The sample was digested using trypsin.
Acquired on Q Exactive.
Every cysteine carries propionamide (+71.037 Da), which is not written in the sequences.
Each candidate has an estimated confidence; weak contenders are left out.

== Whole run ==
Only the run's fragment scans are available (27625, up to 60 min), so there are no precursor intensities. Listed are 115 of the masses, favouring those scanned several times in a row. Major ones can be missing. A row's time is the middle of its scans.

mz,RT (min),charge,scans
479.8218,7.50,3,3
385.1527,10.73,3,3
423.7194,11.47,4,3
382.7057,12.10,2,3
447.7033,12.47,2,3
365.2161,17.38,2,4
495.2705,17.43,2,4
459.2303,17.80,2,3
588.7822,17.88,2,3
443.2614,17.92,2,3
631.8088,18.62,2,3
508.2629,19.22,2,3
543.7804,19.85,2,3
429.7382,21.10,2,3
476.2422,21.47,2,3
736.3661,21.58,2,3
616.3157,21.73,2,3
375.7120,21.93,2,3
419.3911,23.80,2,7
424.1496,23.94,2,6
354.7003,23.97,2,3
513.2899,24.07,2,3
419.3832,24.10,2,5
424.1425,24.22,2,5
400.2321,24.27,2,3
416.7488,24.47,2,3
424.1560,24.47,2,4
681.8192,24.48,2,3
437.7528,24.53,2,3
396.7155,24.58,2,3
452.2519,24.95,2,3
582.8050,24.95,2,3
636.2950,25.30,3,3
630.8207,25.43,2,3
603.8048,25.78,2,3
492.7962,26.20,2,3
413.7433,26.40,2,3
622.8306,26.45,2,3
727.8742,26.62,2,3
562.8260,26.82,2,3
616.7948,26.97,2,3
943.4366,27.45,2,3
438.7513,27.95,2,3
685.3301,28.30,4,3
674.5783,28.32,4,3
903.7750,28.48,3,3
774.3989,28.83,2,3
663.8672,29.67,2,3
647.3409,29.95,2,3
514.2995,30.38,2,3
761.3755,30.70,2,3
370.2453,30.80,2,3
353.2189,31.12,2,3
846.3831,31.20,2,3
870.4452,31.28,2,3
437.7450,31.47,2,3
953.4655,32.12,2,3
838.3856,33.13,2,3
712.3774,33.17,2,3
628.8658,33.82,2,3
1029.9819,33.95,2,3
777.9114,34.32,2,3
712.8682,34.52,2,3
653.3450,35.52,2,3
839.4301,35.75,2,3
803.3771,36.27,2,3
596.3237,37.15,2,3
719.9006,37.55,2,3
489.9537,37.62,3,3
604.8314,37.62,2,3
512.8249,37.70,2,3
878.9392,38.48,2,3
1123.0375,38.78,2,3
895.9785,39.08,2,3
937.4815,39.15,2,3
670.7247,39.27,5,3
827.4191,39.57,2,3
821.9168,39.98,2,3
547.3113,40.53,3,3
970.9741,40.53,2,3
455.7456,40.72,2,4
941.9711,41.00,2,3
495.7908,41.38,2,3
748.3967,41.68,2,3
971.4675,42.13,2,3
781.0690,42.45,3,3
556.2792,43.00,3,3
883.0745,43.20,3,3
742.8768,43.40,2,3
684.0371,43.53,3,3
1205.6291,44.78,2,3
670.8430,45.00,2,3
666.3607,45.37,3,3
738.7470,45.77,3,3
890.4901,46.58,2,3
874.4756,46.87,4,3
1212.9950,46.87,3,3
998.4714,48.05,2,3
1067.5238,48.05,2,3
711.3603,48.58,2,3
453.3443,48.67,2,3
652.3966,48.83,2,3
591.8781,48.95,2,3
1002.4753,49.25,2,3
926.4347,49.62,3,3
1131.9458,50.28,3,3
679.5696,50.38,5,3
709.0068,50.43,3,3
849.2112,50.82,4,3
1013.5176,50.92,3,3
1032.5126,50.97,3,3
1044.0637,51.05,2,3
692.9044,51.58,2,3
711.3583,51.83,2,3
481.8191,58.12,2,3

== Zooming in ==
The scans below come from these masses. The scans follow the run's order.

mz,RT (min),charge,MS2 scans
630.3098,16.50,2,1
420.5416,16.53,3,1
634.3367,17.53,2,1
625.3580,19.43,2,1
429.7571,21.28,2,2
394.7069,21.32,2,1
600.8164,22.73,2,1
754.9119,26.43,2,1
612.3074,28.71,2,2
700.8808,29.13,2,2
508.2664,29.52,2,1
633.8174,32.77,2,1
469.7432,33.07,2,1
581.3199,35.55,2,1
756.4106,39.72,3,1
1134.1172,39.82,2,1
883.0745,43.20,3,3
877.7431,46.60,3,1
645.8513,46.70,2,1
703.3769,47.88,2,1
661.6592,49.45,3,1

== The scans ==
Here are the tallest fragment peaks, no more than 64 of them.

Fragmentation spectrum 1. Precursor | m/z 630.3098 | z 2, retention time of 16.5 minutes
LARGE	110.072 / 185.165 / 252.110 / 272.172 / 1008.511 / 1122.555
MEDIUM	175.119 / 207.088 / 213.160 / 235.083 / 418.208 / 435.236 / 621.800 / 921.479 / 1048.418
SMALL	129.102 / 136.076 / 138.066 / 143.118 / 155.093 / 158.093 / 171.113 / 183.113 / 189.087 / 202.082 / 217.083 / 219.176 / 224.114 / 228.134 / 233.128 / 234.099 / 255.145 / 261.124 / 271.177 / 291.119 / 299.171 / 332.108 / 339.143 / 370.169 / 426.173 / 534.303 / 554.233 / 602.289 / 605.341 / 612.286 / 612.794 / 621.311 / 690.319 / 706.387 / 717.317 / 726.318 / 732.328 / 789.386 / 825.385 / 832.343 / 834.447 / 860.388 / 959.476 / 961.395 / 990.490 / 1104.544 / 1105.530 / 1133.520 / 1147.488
Proposed peptide: HNSSQTAVPYR
Probability correct: 98%
Runners-up: none
Peak identities: 110.072 [immonium H], 136.076 [immonium Y], 143.118 [internal-AV-CO], 158.093 [y1-NH3], 171.113 [internal-AV], 175.119 [y1], 202.082 [internal-NS], 224.114 [a2], 233.128 [internal-PY-CO], 234.099 [b2-H2O], 235.083 [b2-NH3], 252.110 [b2], 261.124 [internal-PY], 339.143 [b3], 418.208 [y3-NH3], 426.173 [b4], 435.236 [y3], 534.303 [y4], 554.233 [b5], 605.341 [y5], 621.311 [parent-H2O^2], 621.800 [parent-NH3^2], 706.387 [y6], 726.318 [b7], 825.385 [b8], 834.447 [y7], 921.479 [y8], 1008.511 [y9], 1104.544 [y10-H2O], 1105.530 [y10-NH3], 1122.555 [y10]
Probable second peptide in the scan: LVSEDDQSDPR (2+), giving 213.160 [b2], 272.172 [y2], 602.289 [y5], 717.317 [y6], 832.343 [y7], 1048.418 [y9], 1147.488 [y10]

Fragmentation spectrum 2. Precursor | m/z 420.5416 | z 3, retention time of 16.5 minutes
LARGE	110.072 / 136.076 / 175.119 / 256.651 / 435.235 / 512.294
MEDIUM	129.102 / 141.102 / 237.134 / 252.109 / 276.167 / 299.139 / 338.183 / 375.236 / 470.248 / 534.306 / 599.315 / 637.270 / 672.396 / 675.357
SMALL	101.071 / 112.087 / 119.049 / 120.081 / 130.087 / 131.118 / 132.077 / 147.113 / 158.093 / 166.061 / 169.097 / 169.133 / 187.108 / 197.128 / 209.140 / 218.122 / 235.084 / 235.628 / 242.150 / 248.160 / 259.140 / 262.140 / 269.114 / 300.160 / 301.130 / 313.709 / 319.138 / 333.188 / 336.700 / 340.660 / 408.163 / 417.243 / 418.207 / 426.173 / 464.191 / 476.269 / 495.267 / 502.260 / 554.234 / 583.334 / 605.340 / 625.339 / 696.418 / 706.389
The same neutral mass as scan 1, in a different charge state and at about the same time. Shared peaks include scan 1's b2, b4, b5, y1, y3, y4, y5 and y6.
Proposed peptide: HNSSQTAVPYR
Probability correct: 99%
Runners-up: none
Peak identities: 101.071 [immonium Q], 110.072 [immonium H], 112.087 [immonium R-NH3], 136.076 [immonium Y], 158.093 [y1-NH3], 169.133 [internal-VP-CO], 175.119 [y1], 197.128 [internal-VP], 218.122 [y3^2], 235.084 [b2-NH3], 252.109 [b2], 259.140 [y4-NH3^2], 319.138 [b6-H2O^2], 338.183 [y2], 408.163 [b4-H2O], 418.207 [y3-NH3], 426.173 [b4], 435.235 [y3], 534.306 [y4], 554.234 [b5], 605.340 [y5], 637.270 [b6-H2O], 706.389 [y6]
Probable second peptide in the scan: NQADHLIHGTR (3+), giving 276.167 [y2], 333.188 [y3], 470.248 [y4], 583.334 [y5], 696.418 [y6]

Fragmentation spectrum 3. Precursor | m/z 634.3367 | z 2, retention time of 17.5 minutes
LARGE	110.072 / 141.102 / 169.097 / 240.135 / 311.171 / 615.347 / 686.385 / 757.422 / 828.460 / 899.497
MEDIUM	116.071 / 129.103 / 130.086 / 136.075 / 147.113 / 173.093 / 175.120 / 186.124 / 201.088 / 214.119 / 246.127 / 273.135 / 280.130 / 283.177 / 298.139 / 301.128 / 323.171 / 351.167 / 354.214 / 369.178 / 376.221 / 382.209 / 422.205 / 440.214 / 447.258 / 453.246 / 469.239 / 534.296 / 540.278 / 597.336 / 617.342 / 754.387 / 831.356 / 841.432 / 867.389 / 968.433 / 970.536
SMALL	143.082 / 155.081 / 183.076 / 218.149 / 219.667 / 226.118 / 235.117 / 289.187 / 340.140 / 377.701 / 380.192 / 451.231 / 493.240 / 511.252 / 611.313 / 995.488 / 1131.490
Proposed peptide: EAPAAAAAPAASAAK
Probability correct: 99%
Runners-up: none
Peak identities: 129.103 [y1-H2O], 130.086 [y1-NH3], 141.102 [internal-AP-CO], 143.082 [internal-AA], 147.113 [y1], 169.097 [internal-AP], 173.093 [a2], 183.076 [b2-H2O], 201.088 [b2], 214.119 [internal-AAA], 218.149 [y2], 240.135 [internal-APA], 280.130 [b3-H2O], 289.187 [y3], 298.139 [b3], 311.171 [internal-APAA], 351.167 [b4-H2O], 369.178 [b4], 376.221 [y4], 382.209 [internal-PAAAA], 422.205 [b5-H2O], 440.214 [b5], 447.258 [y5], 453.246 [internal-PAAAAA], 469.239 [internal-PAASAA], 493.240 [b6-H2O], 511.252 [b6], 534.296 [y13^2], 597.336 [y7-H2O], 615.347 [y7], 686.385 [y8], 757.422 [y9], 828.460 [y10], 899.497 [y11], 970.536 [y12]

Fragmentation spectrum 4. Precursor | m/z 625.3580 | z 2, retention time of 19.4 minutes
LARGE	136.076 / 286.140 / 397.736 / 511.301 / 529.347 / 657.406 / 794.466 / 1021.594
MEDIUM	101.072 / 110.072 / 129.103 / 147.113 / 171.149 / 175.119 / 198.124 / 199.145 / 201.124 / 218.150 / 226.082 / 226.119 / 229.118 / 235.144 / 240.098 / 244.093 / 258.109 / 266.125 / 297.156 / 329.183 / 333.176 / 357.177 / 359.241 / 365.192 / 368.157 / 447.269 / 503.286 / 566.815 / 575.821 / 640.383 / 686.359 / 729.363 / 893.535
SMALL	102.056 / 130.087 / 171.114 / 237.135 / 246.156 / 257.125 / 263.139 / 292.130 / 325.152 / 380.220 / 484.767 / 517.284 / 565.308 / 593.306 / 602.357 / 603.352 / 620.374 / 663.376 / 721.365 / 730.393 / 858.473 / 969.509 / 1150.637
Proposed peptide: VEGAVHQGIIAR
Probability correct: 99%
Runners-up: none
Peak identities: 101.072 [immonium Q], 102.056 [immonium E], 110.072 [immonium H], 171.114 [internal-AV], 175.119 [y1], 201.124 [a2], 229.118 [b2], 237.135 [internal-VH], 240.098 [internal-EGA-H2O], 246.156 [y2], 258.109 [internal-EGA], 266.125 [internal-HQ], 286.140 [b3], 297.156 [b6^2], 329.183 [a4], 357.177 [b4], 359.241 [y3], 365.192 [internal-VHQ], 397.736 [y7^2], 447.269 [y8^2], 511.301 [y10^2], 529.347 [y5], 565.308 [a6], 566.815 [y11-H2O^2], 575.821 [y11^2], 593.306 [b6], 640.383 [y6-NH3], 657.406 [y6], 721.365 [b7], 794.466 [y7], 893.535 [y8], 1021.594 [y10], 1150.637 [y11]

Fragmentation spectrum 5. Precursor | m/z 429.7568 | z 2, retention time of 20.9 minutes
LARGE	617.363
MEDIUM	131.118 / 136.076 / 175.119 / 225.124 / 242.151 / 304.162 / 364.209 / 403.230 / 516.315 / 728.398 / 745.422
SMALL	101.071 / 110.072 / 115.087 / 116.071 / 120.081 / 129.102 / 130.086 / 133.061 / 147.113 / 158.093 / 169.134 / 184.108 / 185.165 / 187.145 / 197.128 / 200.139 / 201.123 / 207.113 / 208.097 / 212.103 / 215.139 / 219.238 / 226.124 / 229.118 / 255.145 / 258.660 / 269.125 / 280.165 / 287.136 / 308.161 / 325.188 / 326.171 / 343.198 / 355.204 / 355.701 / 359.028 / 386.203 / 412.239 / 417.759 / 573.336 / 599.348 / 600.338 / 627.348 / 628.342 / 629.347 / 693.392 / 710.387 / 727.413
Proposed peptide: LQTIVER
Probability correct: 50%
Runners-up: LQTLVER (50%)
Peak identities (first sequence): 101.071 [immonium Q], 158.093 [y1-NH3], 175.119 [y1], 187.145 [internal-TI-CO], 197.128 [internal-TI-H2O], 201.123 [internal-VE-CO], 215.139 [internal-TI], 225.124 [b2-NH3], 229.118 [internal-VE], 242.151 [b2], 258.660 [y4^2], 287.136 [y2-NH3], 304.162 [y2], 325.188 [b3-H2O], 326.171 [b3-NH3], 343.198 [b3], 364.209 [y6-H2O^2], 386.203 [y3-NH3], 403.230 [y3], 516.315 [y4], 599.348 [y5-H2O], 600.338 [y5-NH3], 617.363 [y5], 727.413 [y6-H2O], 728.398 [y6-NH3], 745.422 [y6]

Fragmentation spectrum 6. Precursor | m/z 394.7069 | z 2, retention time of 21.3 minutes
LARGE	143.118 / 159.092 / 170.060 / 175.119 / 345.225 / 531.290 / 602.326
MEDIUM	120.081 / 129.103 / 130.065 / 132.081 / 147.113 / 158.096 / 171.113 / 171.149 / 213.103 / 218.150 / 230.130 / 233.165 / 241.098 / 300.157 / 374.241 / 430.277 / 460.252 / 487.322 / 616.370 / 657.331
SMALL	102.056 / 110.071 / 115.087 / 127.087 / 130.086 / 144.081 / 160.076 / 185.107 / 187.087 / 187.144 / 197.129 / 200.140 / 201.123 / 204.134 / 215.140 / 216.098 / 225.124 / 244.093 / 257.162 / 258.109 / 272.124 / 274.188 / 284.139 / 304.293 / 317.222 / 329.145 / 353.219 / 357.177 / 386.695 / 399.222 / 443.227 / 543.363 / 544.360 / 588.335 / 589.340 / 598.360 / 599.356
Proposed peptide: WAADAVR
Probability correct: 99%
Runners-up: none
Peak identities: 159.092 [immonium W], 175.119 [y1], 230.130 [a2], 257.162 [y2-NH3], 258.109 [internal-AAD], 274.188 [y2], 329.145 [internal-AADA], 345.225 [y3], 357.177 [internal-ADAV], 443.227 [y4-NH3], 460.252 [y4], 531.290 [y5], 602.326 [y6]

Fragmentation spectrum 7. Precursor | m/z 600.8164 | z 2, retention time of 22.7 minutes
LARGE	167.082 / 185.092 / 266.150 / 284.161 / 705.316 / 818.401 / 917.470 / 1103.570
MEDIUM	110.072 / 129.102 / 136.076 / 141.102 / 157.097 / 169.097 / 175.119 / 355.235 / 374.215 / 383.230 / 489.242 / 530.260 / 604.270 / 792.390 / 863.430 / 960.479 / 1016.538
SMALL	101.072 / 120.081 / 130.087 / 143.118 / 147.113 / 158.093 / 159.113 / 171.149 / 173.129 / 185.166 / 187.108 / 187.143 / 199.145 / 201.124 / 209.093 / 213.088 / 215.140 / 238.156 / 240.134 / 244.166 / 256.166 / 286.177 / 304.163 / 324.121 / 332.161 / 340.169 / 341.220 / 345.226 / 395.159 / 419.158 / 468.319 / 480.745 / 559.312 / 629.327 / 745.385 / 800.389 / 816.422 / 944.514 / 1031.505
Proposed peptide: PSVVLTDDQAR
Probability correct: 99%
Runners-up: none
Peak identities: 101.072 [immonium Q], 157.097 [a2], 158.093 [y1-NH3], 159.113 [internal-SV-CO], 167.082 [b2-H2O], 169.097 [internal-SV-H2O], 171.149 [internal-VV-CO], 175.119 [y1], 185.092 [b2], 187.108 [internal-SV], 187.143 [internal-LT-CO], 199.145 [internal-VV], 215.140 [internal-LT], 256.166 [a3], 266.150 [b3-H2O], 284.161 [b3], 286.177 [internal-SVV], 355.235 [a4], 374.215 [y3], 383.230 [b4], 489.242 [y4], 604.270 [y5], 705.316 [y6], 800.389 [y7-H2O], 818.401 [y7], 917.470 [y8], 1016.538 [y9], 1103.570 [y10]

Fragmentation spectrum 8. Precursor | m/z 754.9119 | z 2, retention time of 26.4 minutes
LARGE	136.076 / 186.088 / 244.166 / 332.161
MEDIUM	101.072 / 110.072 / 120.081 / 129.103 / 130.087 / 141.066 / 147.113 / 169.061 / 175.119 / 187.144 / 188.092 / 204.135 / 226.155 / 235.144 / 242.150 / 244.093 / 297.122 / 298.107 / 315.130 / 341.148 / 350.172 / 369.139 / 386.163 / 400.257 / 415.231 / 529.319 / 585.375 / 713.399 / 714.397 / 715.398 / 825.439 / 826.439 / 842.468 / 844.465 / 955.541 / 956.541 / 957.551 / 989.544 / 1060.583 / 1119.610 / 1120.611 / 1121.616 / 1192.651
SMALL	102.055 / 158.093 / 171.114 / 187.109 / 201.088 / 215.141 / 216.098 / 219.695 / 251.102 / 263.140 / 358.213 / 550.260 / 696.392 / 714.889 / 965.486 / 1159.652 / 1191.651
Proposed peptide: VSYVAFEQGKPVGK
Probability correct: 99%
Runners-up: none
Peak identities: 101.072 [immonium Q], 102.055 [immonium E], 120.081 [immonium F], 129.103 [y1-H2O], 130.087 [y1-NH3], 136.076 [immonium Y], 147.113 [y1], 187.109 [b2], 204.135 [y2], 297.122 [internal-EQG-H2O], 315.130 [internal-EQG], 332.161 [b3-H2O], 350.172 [b3], 400.257 [y4], 585.375 [y6], 842.468 [y8], 989.544 [y9], 1060.583 [y10], 1159.652 [y11]

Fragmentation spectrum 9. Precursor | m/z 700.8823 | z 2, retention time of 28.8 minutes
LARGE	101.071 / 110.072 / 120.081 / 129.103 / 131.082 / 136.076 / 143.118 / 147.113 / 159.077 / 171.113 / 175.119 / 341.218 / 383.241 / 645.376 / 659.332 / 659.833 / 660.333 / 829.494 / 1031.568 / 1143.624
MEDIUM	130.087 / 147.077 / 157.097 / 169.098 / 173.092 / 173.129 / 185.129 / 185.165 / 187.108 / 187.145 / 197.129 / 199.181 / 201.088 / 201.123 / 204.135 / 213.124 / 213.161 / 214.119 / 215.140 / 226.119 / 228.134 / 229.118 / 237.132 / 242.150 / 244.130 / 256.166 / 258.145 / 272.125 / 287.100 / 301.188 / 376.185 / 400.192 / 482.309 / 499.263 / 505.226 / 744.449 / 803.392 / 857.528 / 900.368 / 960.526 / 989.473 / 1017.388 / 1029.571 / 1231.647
Proposed peptide: SAVNGDLVYVHVK
Probability correct: 99%
Runners-up: none
Peak identities: 110.072 [immonium H], 129.103 [y1-H2O], 130.087 [y1-NH3], 131.082 [a2], 136.076 [immonium Y], 147.113 [y1], 159.077 [b2], 258.145 [b3], 287.100 [internal-NGD], 383.241 [y3], 482.309 [y4], 645.376 [y5], 744.449 [y6], 857.528 [y7], 1029.571 [y9], 1143.624 [y10]

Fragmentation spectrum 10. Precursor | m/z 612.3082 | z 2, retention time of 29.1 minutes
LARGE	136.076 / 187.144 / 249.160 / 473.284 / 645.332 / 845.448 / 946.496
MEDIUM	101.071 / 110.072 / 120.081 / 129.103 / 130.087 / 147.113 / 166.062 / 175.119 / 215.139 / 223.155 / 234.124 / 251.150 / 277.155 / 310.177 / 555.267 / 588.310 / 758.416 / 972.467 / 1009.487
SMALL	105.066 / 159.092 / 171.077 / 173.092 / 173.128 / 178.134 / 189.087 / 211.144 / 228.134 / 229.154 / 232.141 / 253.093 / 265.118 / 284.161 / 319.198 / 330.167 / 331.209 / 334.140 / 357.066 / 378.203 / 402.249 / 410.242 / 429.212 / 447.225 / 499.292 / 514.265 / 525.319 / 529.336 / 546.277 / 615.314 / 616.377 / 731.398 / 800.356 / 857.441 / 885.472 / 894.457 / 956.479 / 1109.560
Proposed peptide: TLDYDSPLATK
Probability correct: 90%
Runners-up: none
Peak identities: 129.103 [y1-H2O], 130.087 [y1-NH3], 136.076 [immonium Y], 147.113 [y1], 187.144 [a2], 215.139 [b2], 319.198 [y3], 330.167 [b3], 529.336 [y5], 616.377 [y6], 731.398 [y7], 894.457 [y8], 1009.487 [y9]
Probable second peptide in the scan: LYTSLGDAAVGR (2+), giving 175.119 [y1], 232.141 [y2], 277.155 [b2], 331.209 [y3], 378.203 [b3], 402.249 [y4], 473.284 [y5], 588.310 [y6], 645.332 [y7], 758.416 [y8], 845.448 [y9], 946.496 [y10], 1109.560 [y11]

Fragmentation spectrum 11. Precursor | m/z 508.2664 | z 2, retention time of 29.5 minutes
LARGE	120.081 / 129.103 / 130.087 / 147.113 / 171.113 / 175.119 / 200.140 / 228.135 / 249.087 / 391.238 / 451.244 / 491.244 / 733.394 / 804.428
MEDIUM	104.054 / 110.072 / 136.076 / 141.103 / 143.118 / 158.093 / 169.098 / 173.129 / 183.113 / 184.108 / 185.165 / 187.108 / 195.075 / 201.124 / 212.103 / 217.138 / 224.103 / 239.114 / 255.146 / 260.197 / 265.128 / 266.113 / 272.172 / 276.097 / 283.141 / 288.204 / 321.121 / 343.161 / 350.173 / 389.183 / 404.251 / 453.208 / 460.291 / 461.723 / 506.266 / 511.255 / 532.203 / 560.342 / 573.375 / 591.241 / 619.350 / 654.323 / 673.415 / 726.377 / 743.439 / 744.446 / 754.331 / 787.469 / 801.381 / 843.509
Proposed peptide: NPANLDMLK
Probability correct: 99%
Runners-up: none
Peak identities: 104.054 [immonium M], 129.103 [y1-H2O], 130.087 [y1-NH3], 147.113 [y1], 184.108 [a2], 195.075 [b2-NH3], 212.103 [b2], 255.146 [a3], 260.197 [y2], 265.128 [b3-H2O], 266.113 [b3-NH3], 283.141 [b3], 343.161 [internal-NLD], 391.238 [y3], 451.244 [y8^2], 506.266 [y4], 511.255 [internal-PANLD], 619.350 [y5], 733.394 [y6], 804.428 [y7]

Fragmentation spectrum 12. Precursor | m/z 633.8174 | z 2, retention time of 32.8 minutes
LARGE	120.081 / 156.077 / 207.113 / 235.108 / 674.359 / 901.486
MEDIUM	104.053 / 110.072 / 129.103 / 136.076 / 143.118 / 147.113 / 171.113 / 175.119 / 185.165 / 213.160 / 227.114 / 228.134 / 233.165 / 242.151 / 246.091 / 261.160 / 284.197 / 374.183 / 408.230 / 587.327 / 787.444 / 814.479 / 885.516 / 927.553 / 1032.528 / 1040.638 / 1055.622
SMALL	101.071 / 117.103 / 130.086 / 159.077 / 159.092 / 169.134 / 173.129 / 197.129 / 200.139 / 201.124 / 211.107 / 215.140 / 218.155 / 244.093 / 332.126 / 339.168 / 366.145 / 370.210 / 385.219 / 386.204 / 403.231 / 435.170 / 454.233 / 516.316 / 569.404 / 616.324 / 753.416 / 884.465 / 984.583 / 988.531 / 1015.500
Proposed peptide: SFMNISGNQIR
Probability correct: 99%
Runners-up: none
Peak identities: 101.071 [immonium Q], 104.053 [immonium M], 120.081 [immonium F], 175.119 [y1], 207.113 [a2], 235.108 [b2], 366.145 [b3], 385.219 [y7-H2O^2], 587.327 [y5], 674.359 [y6], 787.444 [y7], 884.465 [y8-NH3], 901.486 [y8], 1015.500 [y9-NH3], 1032.528 [y9]
Probable second peptide in the scan: LVAVAGQILQQK (2+), giving 147.113 [y1], 213.160 [b2], 284.197 [b3], 403.231 [y3], 516.316 [y4], 814.479 [y7], 885.516 [y8], 984.583 [y9], 1055.622 [y10]

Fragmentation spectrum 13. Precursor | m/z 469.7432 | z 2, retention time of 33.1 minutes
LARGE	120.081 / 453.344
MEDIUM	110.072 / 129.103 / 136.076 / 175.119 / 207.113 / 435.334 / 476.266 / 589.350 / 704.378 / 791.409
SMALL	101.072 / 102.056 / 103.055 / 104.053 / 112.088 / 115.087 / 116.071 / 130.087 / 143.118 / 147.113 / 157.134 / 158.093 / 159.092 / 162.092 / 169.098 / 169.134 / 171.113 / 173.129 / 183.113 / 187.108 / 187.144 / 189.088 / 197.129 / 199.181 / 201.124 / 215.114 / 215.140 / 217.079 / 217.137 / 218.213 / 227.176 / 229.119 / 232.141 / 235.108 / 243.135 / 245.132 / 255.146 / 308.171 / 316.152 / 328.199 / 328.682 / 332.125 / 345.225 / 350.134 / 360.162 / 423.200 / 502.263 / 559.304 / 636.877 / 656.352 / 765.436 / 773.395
Proposed peptide: FSDIMLGR
Probability correct: 99%
Runners-up: none
Peak identities: 104.053 [immonium M], 112.088 [immonium R-NH3], 120.081 [immonium F], 143.118 [internal-LG-CO], 158.093 [y1-NH3], 171.113 [internal-LG], 175.119 [y1], 201.124 [internal-DI-CO], 207.113 [a2], 215.114 [y2-NH3], 217.137 [internal-IM-CO], 229.119 [internal-DI], 232.141 [y2], 235.108 [b2], 245.132 [internal-IM], 316.152 [internal-SDI], 328.199 [y3-NH3], 332.125 [b3-H2O], 345.225 [y3], 350.134 [b3], 360.162 [internal-DIM], 476.266 [y4], 589.350 [y5], 704.378 [y6], 773.395 [y7-H2O], 791.409 [y7]

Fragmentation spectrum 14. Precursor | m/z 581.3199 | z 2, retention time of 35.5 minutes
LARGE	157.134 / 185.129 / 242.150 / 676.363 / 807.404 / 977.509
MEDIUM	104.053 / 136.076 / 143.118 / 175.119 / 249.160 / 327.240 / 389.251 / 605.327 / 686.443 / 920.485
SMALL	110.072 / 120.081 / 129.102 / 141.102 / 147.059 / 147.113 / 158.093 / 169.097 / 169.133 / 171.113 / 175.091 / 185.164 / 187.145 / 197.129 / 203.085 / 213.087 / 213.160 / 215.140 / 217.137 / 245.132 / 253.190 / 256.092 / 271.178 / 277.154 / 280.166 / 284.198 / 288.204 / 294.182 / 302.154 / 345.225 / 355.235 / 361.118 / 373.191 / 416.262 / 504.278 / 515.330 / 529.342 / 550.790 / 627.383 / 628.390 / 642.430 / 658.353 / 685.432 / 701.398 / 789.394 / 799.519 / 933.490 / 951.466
Proposed peptide: ALGLMATDTLR
Probability correct: 99%
Runners-up: none
Peak identities: 104.053 [immonium M], 143.118 [internal-LG-CO], 157.134 [a2], 158.093 [y1-NH3], 171.113 [internal-LG], 175.091 [internal-MA-CO], 175.119 [y1], 185.129 [b2], 187.145 [internal-TL-CO], 197.129 [internal-TL-H2O], 203.085 [internal-MA], 215.140 [internal-TL], 217.137 [internal-LM-CO], 242.150 [b3], 245.132 [internal-LM], 271.178 [y2-NH3], 284.198 [internal-LGL], 288.204 [y2], 302.154 [internal-GLM], 327.240 [a4], 355.235 [b4], 373.191 [internal-GLMA], 389.251 [y3], 504.278 [y4], 605.327 [y5], 676.363 [y6], 789.394 [y7-H2O], 807.404 [y7], 920.485 [y8], 977.509 [y9]

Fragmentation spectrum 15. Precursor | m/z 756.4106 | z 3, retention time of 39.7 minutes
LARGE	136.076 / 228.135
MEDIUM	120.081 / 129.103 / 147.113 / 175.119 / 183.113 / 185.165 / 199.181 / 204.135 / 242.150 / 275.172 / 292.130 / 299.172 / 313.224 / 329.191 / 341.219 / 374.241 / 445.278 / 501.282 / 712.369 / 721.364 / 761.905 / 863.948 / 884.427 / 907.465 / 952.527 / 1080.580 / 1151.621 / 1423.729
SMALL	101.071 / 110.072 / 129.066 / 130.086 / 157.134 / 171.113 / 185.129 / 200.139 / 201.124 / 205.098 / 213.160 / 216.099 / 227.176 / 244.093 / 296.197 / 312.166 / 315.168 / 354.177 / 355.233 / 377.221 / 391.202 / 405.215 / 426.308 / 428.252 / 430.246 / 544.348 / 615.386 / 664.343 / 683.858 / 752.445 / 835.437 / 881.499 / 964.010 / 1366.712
Proposed peptide: GAVILSGFVGSQAQAEHAVAVAGK
Probability correct: 99%
Runners-up: none
Peak identities: 101.071 [a2], 110.072 [immonium H], 120.081 [immonium F], 129.066 [b2], 129.103 [y1-H2O], 130.086 [y1-NH3], 147.113 [y1], 171.113 [internal-AV], 183.113 [internal-LS-H2O], 185.165 [internal-VI-CO], 199.181 [internal-IL-CO], 200.139 [a3], 201.124 [internal-LS], 204.135 [y2], 205.098 [internal-GF], 213.160 [internal-VI], 216.099 [internal-SQ], 227.176 [internal-IL], 228.135 [b3], 242.150 [internal-AVA], 275.172 [y3], 292.130 [internal-SGF], 299.172 [internal-AVAG], 313.224 [a4], 341.219 [b4], 374.241 [y4], 391.202 [internal-SGFV], 405.215 [internal-LSGF], 428.252 [y5-NH3], 445.278 [y5], 544.348 [y6], 615.386 [y7], 683.858 [y14^2], 712.369 [y15^2], 752.445 [y8], 761.905 [y16^2], 835.437 [y17^2], 863.948 [y18^2], 907.465 [y19^2], 952.527 [y10], 964.010 [y20^2], 1080.580 [y11], 1151.621 [y12], 1366.712 [y14], 1423.729 [y15]

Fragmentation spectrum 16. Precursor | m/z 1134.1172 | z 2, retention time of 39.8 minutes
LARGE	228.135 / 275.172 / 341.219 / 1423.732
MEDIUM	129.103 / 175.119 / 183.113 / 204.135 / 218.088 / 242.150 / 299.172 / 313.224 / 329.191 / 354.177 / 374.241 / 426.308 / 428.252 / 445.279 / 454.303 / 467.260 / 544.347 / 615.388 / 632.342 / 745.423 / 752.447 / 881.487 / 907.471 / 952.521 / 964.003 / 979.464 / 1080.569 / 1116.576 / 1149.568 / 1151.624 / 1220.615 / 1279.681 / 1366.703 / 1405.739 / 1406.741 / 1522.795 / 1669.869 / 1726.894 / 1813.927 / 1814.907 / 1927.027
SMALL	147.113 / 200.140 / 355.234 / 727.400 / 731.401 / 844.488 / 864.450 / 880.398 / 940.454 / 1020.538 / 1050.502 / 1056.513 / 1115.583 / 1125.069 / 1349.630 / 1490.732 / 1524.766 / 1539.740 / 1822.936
The same neutral mass as scan 15, at another charge and at about the same time. Shared peaks include scan 15's y8, y10, y11, y12, y14, y15, y19^2 and y20^2.
Proposed peptide: GAVILSGFVGSQAQAEHAVAVAGK
Probability correct: 99%
Runners-up: none
Peak identities: 129.103 [y1-H2O], 147.113 [y1], 200.140 [a3], 204.135 [y2], 228.135 [b3], 242.150 [internal-AVA], 275.172 [y3], 299.172 [internal-AVAG], 313.224 [a4], 341.219 [b4], 374.241 [y4], 426.308 [a5], 428.252 [y5-NH3], 445.279 [y5], 454.303 [b5], 544.347 [y6], 615.388 [y7], 745.423 [b8], 752.447 [y8], 844.488 [b9], 864.450 [y9-NH3], 881.487 [y9], 907.471 [y19^2], 952.521 [y10], 964.003 [y20^2], 1020.538 [y21^2], 1080.569 [y11], 1151.624 [y12], 1279.681 [y13], 1366.703 [y14], 1405.739 [y15-H2O], 1406.741 [y15-H2O+i], 1423.732 [y15], 1522.795 [y16], 1669.869 [y17], 1726.894 [y18], 1813.927 [y19], 1822.936 [b19], 1927.027 [y20]

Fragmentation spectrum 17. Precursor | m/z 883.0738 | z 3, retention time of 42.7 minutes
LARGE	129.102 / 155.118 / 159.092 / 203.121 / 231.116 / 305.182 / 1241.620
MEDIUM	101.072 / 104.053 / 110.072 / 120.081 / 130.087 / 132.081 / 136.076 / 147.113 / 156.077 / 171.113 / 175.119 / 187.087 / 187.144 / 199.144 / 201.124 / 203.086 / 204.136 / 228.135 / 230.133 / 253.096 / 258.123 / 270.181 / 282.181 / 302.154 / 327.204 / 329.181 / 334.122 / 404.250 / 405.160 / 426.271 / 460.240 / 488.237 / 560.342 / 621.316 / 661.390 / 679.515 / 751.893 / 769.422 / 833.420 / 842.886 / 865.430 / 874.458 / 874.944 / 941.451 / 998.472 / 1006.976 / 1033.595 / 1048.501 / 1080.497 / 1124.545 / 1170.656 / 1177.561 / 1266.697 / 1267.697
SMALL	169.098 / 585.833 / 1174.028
Proposed peptide: VMAWM[+15.9949]MDTYSMNHGTTITGVVTGK
Probability correct: 90%
Runners-up: VMAWMM[+15.9949]DTYSMNHGTTITGVVTGK (5%)
Peak identities (first sequence): 104.053 [immonium M], 110.072 [immonium H], 129.102 [y1-H2O], 130.087 [y1-NH3], 136.076 [immonium Y], 147.113 [y1], 159.092 [immonium W], 199.144 [internal-VV], 201.124 [internal-VT], 203.086 [internal-MA], 203.121 [a2], 204.136 [y2], 231.116 [b2], 258.123 [internal-AW], 302.154 [b3], 305.182 [y3], 334.122 [internal-WM[+15.9949]], 404.250 [y4], 405.160 [internal-AWM[+15.9949]], 460.240 [a4], 488.237 [b4], 560.342 [y6], 585.833 [y12^2], 661.390 [y7], 751.893 [y15^2], 833.420 [y16^2], 874.944 [y17-H2O^2], 941.451 [y18^2], 998.472 [y19-NH3^2], 1006.976 [y19^2], 1033.595 [y11], 1048.501 [y20-CH4SO^2], 1080.497 [y20^2], 1170.656 [y12], 1266.697 [y13-H2O]

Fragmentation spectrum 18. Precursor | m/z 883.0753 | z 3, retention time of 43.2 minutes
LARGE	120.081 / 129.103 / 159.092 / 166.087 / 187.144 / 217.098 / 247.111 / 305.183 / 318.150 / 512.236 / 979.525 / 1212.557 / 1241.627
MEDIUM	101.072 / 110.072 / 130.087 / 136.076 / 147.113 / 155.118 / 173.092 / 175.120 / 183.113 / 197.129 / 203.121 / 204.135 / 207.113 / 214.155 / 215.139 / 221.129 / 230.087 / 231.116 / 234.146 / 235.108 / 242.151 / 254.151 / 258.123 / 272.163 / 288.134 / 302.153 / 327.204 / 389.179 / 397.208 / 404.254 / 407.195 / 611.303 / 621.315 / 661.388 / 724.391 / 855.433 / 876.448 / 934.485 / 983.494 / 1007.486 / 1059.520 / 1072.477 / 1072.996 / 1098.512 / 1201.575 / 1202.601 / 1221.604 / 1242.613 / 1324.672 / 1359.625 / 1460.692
Same precursor as scan 17. A modification may sit on another residue here, which would move the fragments between the two sites. Shared peaks include that scan's y1, y2, y3, y4 and y7.
Proposed peptide: VM[+15.9949]AWMMDTYSMNHGTTITGVVTGK
Probability correct: 65%
Runners-up: VMAWMMDTYSM[+15.9949]NHGTTITGVVTGK (10%); VMAWM[+15.9949]MDTYSMNHGTTITGVVTGK (10%); VMAWMM[+15.9949]DTYSMNHGTTITGVVTGK (5%)
Peak identities (first sequence): 110.072 [immonium H], 129.103 [y1-H2O], 130.087 [y1-NH3], 136.076 [immonium Y], 147.113 [y1], 159.092 [immonium W], 183.113 [b2-CH4SO], 204.135 [y2], 247.111 [b2], 254.151 [b3-CH4SO], 272.163 [y6-NH3^2], 305.183 [y3], 318.150 [b3], 404.254 [y4], 661.388 [y7]

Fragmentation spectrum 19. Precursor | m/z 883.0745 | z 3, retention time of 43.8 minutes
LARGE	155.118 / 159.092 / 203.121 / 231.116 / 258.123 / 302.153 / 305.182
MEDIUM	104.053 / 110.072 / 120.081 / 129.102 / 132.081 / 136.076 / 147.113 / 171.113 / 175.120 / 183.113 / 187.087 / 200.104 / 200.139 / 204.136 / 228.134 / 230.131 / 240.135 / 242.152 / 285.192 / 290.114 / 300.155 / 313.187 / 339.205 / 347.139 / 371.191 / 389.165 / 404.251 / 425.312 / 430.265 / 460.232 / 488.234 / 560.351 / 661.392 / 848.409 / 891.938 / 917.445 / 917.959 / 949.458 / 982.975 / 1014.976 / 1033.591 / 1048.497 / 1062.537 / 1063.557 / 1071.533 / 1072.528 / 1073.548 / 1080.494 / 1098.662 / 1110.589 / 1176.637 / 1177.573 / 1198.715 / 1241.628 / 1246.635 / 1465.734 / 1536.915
Same precursor as scan 17. A modification may sit on another residue here, which would move the fragments between the two sites. The peaks in common include scan 17's b4, y1, y2, y3, y4, y7, y11 and y20^2.
Proposed peptide: VMAWMMDTYSM[+15.9949]NHGTTITGVVTGK
Probability correct: 98%
Runners-up: none
Peak identities: 104.053 [immonium M], 110.072 [immonium H], 129.102 [y1-H2O], 136.076 [immonium Y], 147.113 [y1], 159.092 [immonium W], 203.121 [a2], 204.136 [y2], 230.131 [internal-AW-CO], 231.116 [b2], 258.123 [internal-AW], 302.153 [b3], 305.182 [y3], 389.165 [internal-MAW], 404.251 [y4], 488.234 [b4], 661.392 [y7], 891.938 [y17^2], 949.458 [y18^2], 982.975 [y19-CH4SO^2], 1014.976 [y19^2], 1033.591 [y11], 1048.497 [y20-CH4SO^2], 1080.494 [y20^2]

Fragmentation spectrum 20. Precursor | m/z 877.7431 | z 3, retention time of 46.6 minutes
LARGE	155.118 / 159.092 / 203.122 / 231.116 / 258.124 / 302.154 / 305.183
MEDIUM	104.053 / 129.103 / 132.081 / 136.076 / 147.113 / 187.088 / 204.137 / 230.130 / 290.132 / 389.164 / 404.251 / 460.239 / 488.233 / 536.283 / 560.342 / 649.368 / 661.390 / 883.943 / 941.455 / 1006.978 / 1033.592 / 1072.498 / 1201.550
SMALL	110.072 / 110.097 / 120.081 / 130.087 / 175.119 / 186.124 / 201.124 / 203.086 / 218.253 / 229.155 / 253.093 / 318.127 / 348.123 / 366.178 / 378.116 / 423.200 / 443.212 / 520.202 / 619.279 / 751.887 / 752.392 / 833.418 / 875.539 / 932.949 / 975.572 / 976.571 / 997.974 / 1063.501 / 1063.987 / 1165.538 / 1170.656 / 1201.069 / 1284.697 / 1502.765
Against scan 17, this peptide measures about 15.99 Da lighter. The peaks in common include that scan's y6, y7, y11, y12, y15^2, y16^2, y18^2 and y19^2. Moved by the same mass, divided by the ion's charge: scan 17's y20^2 to 1072.498.
Proposed peptide: VMAWMMDTYSMNHGTTITGVVTGK
Probability correct: 99%
Runners-up: none
Peak identities: 104.053 [immonium M], 110.072 [immonium H], 129.103 [y1-H2O], 130.087 [y1-NH3], 136.076 [immonium Y], 147.113 [y1], 159.092 [immonium W], 186.124 [y2-H2O], 201.124 [internal-VT], 203.086 [internal-MA], 203.122 [a2], 204.137 [y2], 230.130 [internal-AW-CO], 231.116 [b2], 258.124 [internal-AW], 290.132 [internal-WM-CO], 302.154 [b3], 305.183 [y3], 318.127 [internal-WM], 348.123 [internal-MDT], 378.116 [internal-MMD], 389.164 [internal-MAW], 404.251 [y4], 460.239 [a4], 488.233 [b4], 560.342 [y6], 619.279 [b5], 661.390 [y7], 751.887 [y15^2], 752.392 [y15^2+i], 833.418 [y16^2], 883.943 [y17^2], 932.949 [y18-NH3^2], 941.455 [y18^2], 976.571 [y10], 997.974 [y19-H2O^2], 1006.978 [y19^2], 1033.592 [y11], 1063.501 [y20-H2O^2], 1063.987 [y20-NH3^2], 1072.498 [y20^2], 1165.538 [y21^2], 1170.656 [y12], 1284.697 [y13], 1502.765 [y15]

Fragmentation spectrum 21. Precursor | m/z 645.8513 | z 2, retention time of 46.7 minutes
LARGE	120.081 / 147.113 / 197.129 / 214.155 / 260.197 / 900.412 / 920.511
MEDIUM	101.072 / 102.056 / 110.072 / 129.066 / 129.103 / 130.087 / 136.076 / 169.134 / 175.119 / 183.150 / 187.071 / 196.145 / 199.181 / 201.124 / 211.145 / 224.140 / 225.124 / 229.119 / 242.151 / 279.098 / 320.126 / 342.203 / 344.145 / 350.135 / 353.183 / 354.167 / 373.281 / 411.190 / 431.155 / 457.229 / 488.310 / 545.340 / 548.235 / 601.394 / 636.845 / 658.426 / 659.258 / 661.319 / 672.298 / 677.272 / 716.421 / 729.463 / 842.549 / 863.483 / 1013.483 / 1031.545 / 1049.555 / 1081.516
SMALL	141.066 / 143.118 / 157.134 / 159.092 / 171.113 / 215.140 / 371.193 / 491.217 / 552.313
Proposed peptide: QLEGFDIDIIK
Probability correct: 99%
Runners-up: none
Peak identities: 101.072 [a1], 102.056 [immonium E], 120.081 [immonium F], 129.103 [y1-H2O], 130.087 [y1-NH3], 147.113 [y1], 187.071 [internal-EG], 201.124 [internal-DI-CO], 214.155 [a2], 224.140 [b2-H2O], 225.124 [b2-NH3], 229.119 [internal-DI], 242.151 [b2], 260.197 [y2], 320.126 [internal-GFD], 342.203 [internal-IDI], 344.145 [internal-DID], 353.183 [b3-H2O], 354.167 [b3-NH3], 371.193 [b3], 373.281 [y3], 411.190 [b4-NH3], 457.229 [internal-DIDI], 488.310 [y4], 491.217 [internal-FDID], 601.394 [y5], 636.845 [parent-H2O^2], 672.298 [b6-H2O], 716.421 [y6], 863.483 [y7], 900.412 [b8-H2O], 920.511 [y8], 1031.545 [y9-H2O], 1049.555 [y9]

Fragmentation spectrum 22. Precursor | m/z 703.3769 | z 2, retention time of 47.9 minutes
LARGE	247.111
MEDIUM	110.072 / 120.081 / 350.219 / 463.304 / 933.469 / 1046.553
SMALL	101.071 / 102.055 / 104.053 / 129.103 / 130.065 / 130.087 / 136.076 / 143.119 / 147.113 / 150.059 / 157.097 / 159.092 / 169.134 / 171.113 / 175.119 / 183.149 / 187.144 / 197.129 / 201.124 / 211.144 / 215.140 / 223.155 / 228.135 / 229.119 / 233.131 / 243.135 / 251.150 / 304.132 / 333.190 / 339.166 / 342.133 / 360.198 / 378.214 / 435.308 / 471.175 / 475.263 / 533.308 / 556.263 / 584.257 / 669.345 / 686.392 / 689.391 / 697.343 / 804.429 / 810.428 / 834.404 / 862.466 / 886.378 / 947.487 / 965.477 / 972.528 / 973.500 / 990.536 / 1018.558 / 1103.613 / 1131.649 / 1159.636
Proposed peptide: LVHLPEDELLPM
Probability correct: 99%
Runners-up: none
Peak identities: 102.055 [immonium E], 104.053 [immonium M], 110.072 [immonium H], 150.059 [y1], 183.149 [internal-LP-CO], 211.144 [internal-LP], 215.140 [internal-EL-CO], 223.155 [internal-HL-CO], 243.135 [internal-EL], 247.111 [y2], 251.150 [internal-HL], 350.219 [b3], 360.198 [y3], 435.308 [a4], 463.304 [b4], 471.175 [internal-PEDE], 584.257 [internal-PEDEL], 697.343 [internal-PEDELL], 804.429 [b7], 933.469 [b8], 1018.558 [a9], 1046.553 [b9], 1131.649 [a10], 1159.636 [b10]

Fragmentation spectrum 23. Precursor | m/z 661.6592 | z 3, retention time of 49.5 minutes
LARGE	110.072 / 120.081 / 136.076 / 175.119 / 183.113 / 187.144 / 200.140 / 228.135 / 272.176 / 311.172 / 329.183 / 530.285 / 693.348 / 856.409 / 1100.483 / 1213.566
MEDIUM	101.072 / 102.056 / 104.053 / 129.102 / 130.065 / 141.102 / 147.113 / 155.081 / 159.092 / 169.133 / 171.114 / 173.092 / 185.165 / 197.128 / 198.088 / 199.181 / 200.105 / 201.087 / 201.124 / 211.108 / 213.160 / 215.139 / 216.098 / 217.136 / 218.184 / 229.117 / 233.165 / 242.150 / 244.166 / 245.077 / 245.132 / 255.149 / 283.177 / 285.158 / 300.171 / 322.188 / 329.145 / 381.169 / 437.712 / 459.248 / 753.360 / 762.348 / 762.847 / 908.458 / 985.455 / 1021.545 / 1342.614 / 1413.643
Proposed peptide: INTLQAEIDEYYAHFR
Probability correct: 99%
Runners-up: none
Peak identities: 101.072 [immonium Q], 102.056 [immonium E], 110.072 [immonium H], 120.081 [immonium F], 136.076 [immonium Y], 173.092 [internal-AE-CO], 175.119 [y1], 187.144 [internal-TL-CO], 197.128 [internal-TL-H2O], 198.088 [internal-NT-H2O], 200.105 [internal-QA], 200.140 [a2], 201.087 [internal-AE], 201.124 [internal-ID-CO], 211.108 [b2-NH3], 215.139 [internal-TL], 216.098 [internal-NT], 228.135 [b2], 229.117 [internal-ID], 242.150 [internal-LQ], 245.077 [internal-DE], 311.172 [b3-H2O], 322.188 [y2], 329.145 [internal-QAE], 329.183 [b3], 459.248 [y3], 530.285 [y4], 693.348 [y5], 762.348 [y12-H2O^2], 762.847 [y12-NH3^2], 856.409 [y6], 985.455 [y7], 1100.483 [y8], 1213.566 [y9], 1342.614 [y10], 1413.643 [y11]

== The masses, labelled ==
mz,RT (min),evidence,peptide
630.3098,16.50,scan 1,HNSSQTAVPYR
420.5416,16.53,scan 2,HNSSQTAVPYR
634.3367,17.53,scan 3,EAPAAAAAPAASAAK
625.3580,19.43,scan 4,VEGAVHQGIIAR
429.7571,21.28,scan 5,LQTIVER (I or L uncertain)
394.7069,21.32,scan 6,WAADAVR
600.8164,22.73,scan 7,PSVVLTDDQAR
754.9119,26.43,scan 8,VSYVAFEQGKPVGK
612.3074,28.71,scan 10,TLDYDSPLATK
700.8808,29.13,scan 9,SAVNGDLVYVHVK
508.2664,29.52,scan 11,NPANLDMLK
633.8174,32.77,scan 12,SFMNISGNQIR
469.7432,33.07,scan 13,FSDIMLGR
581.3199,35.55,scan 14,ALGLMATDTLR
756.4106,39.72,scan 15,GAVILSGFVGSQAQAEHAVAVAGK
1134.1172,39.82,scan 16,GAVILSGFVGSQAQAEHAVAVAGK
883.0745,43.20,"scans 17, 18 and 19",VMAWMMDTYSM[+15.9949]NHGTTITGVVTGK
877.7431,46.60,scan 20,VMAWMMDTYSMNHGTTITGVVTGK
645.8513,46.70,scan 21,QLEGFDIDIIK
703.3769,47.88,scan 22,LVHLPEDELLPM
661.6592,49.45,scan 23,INTLQAEIDEYYAHFR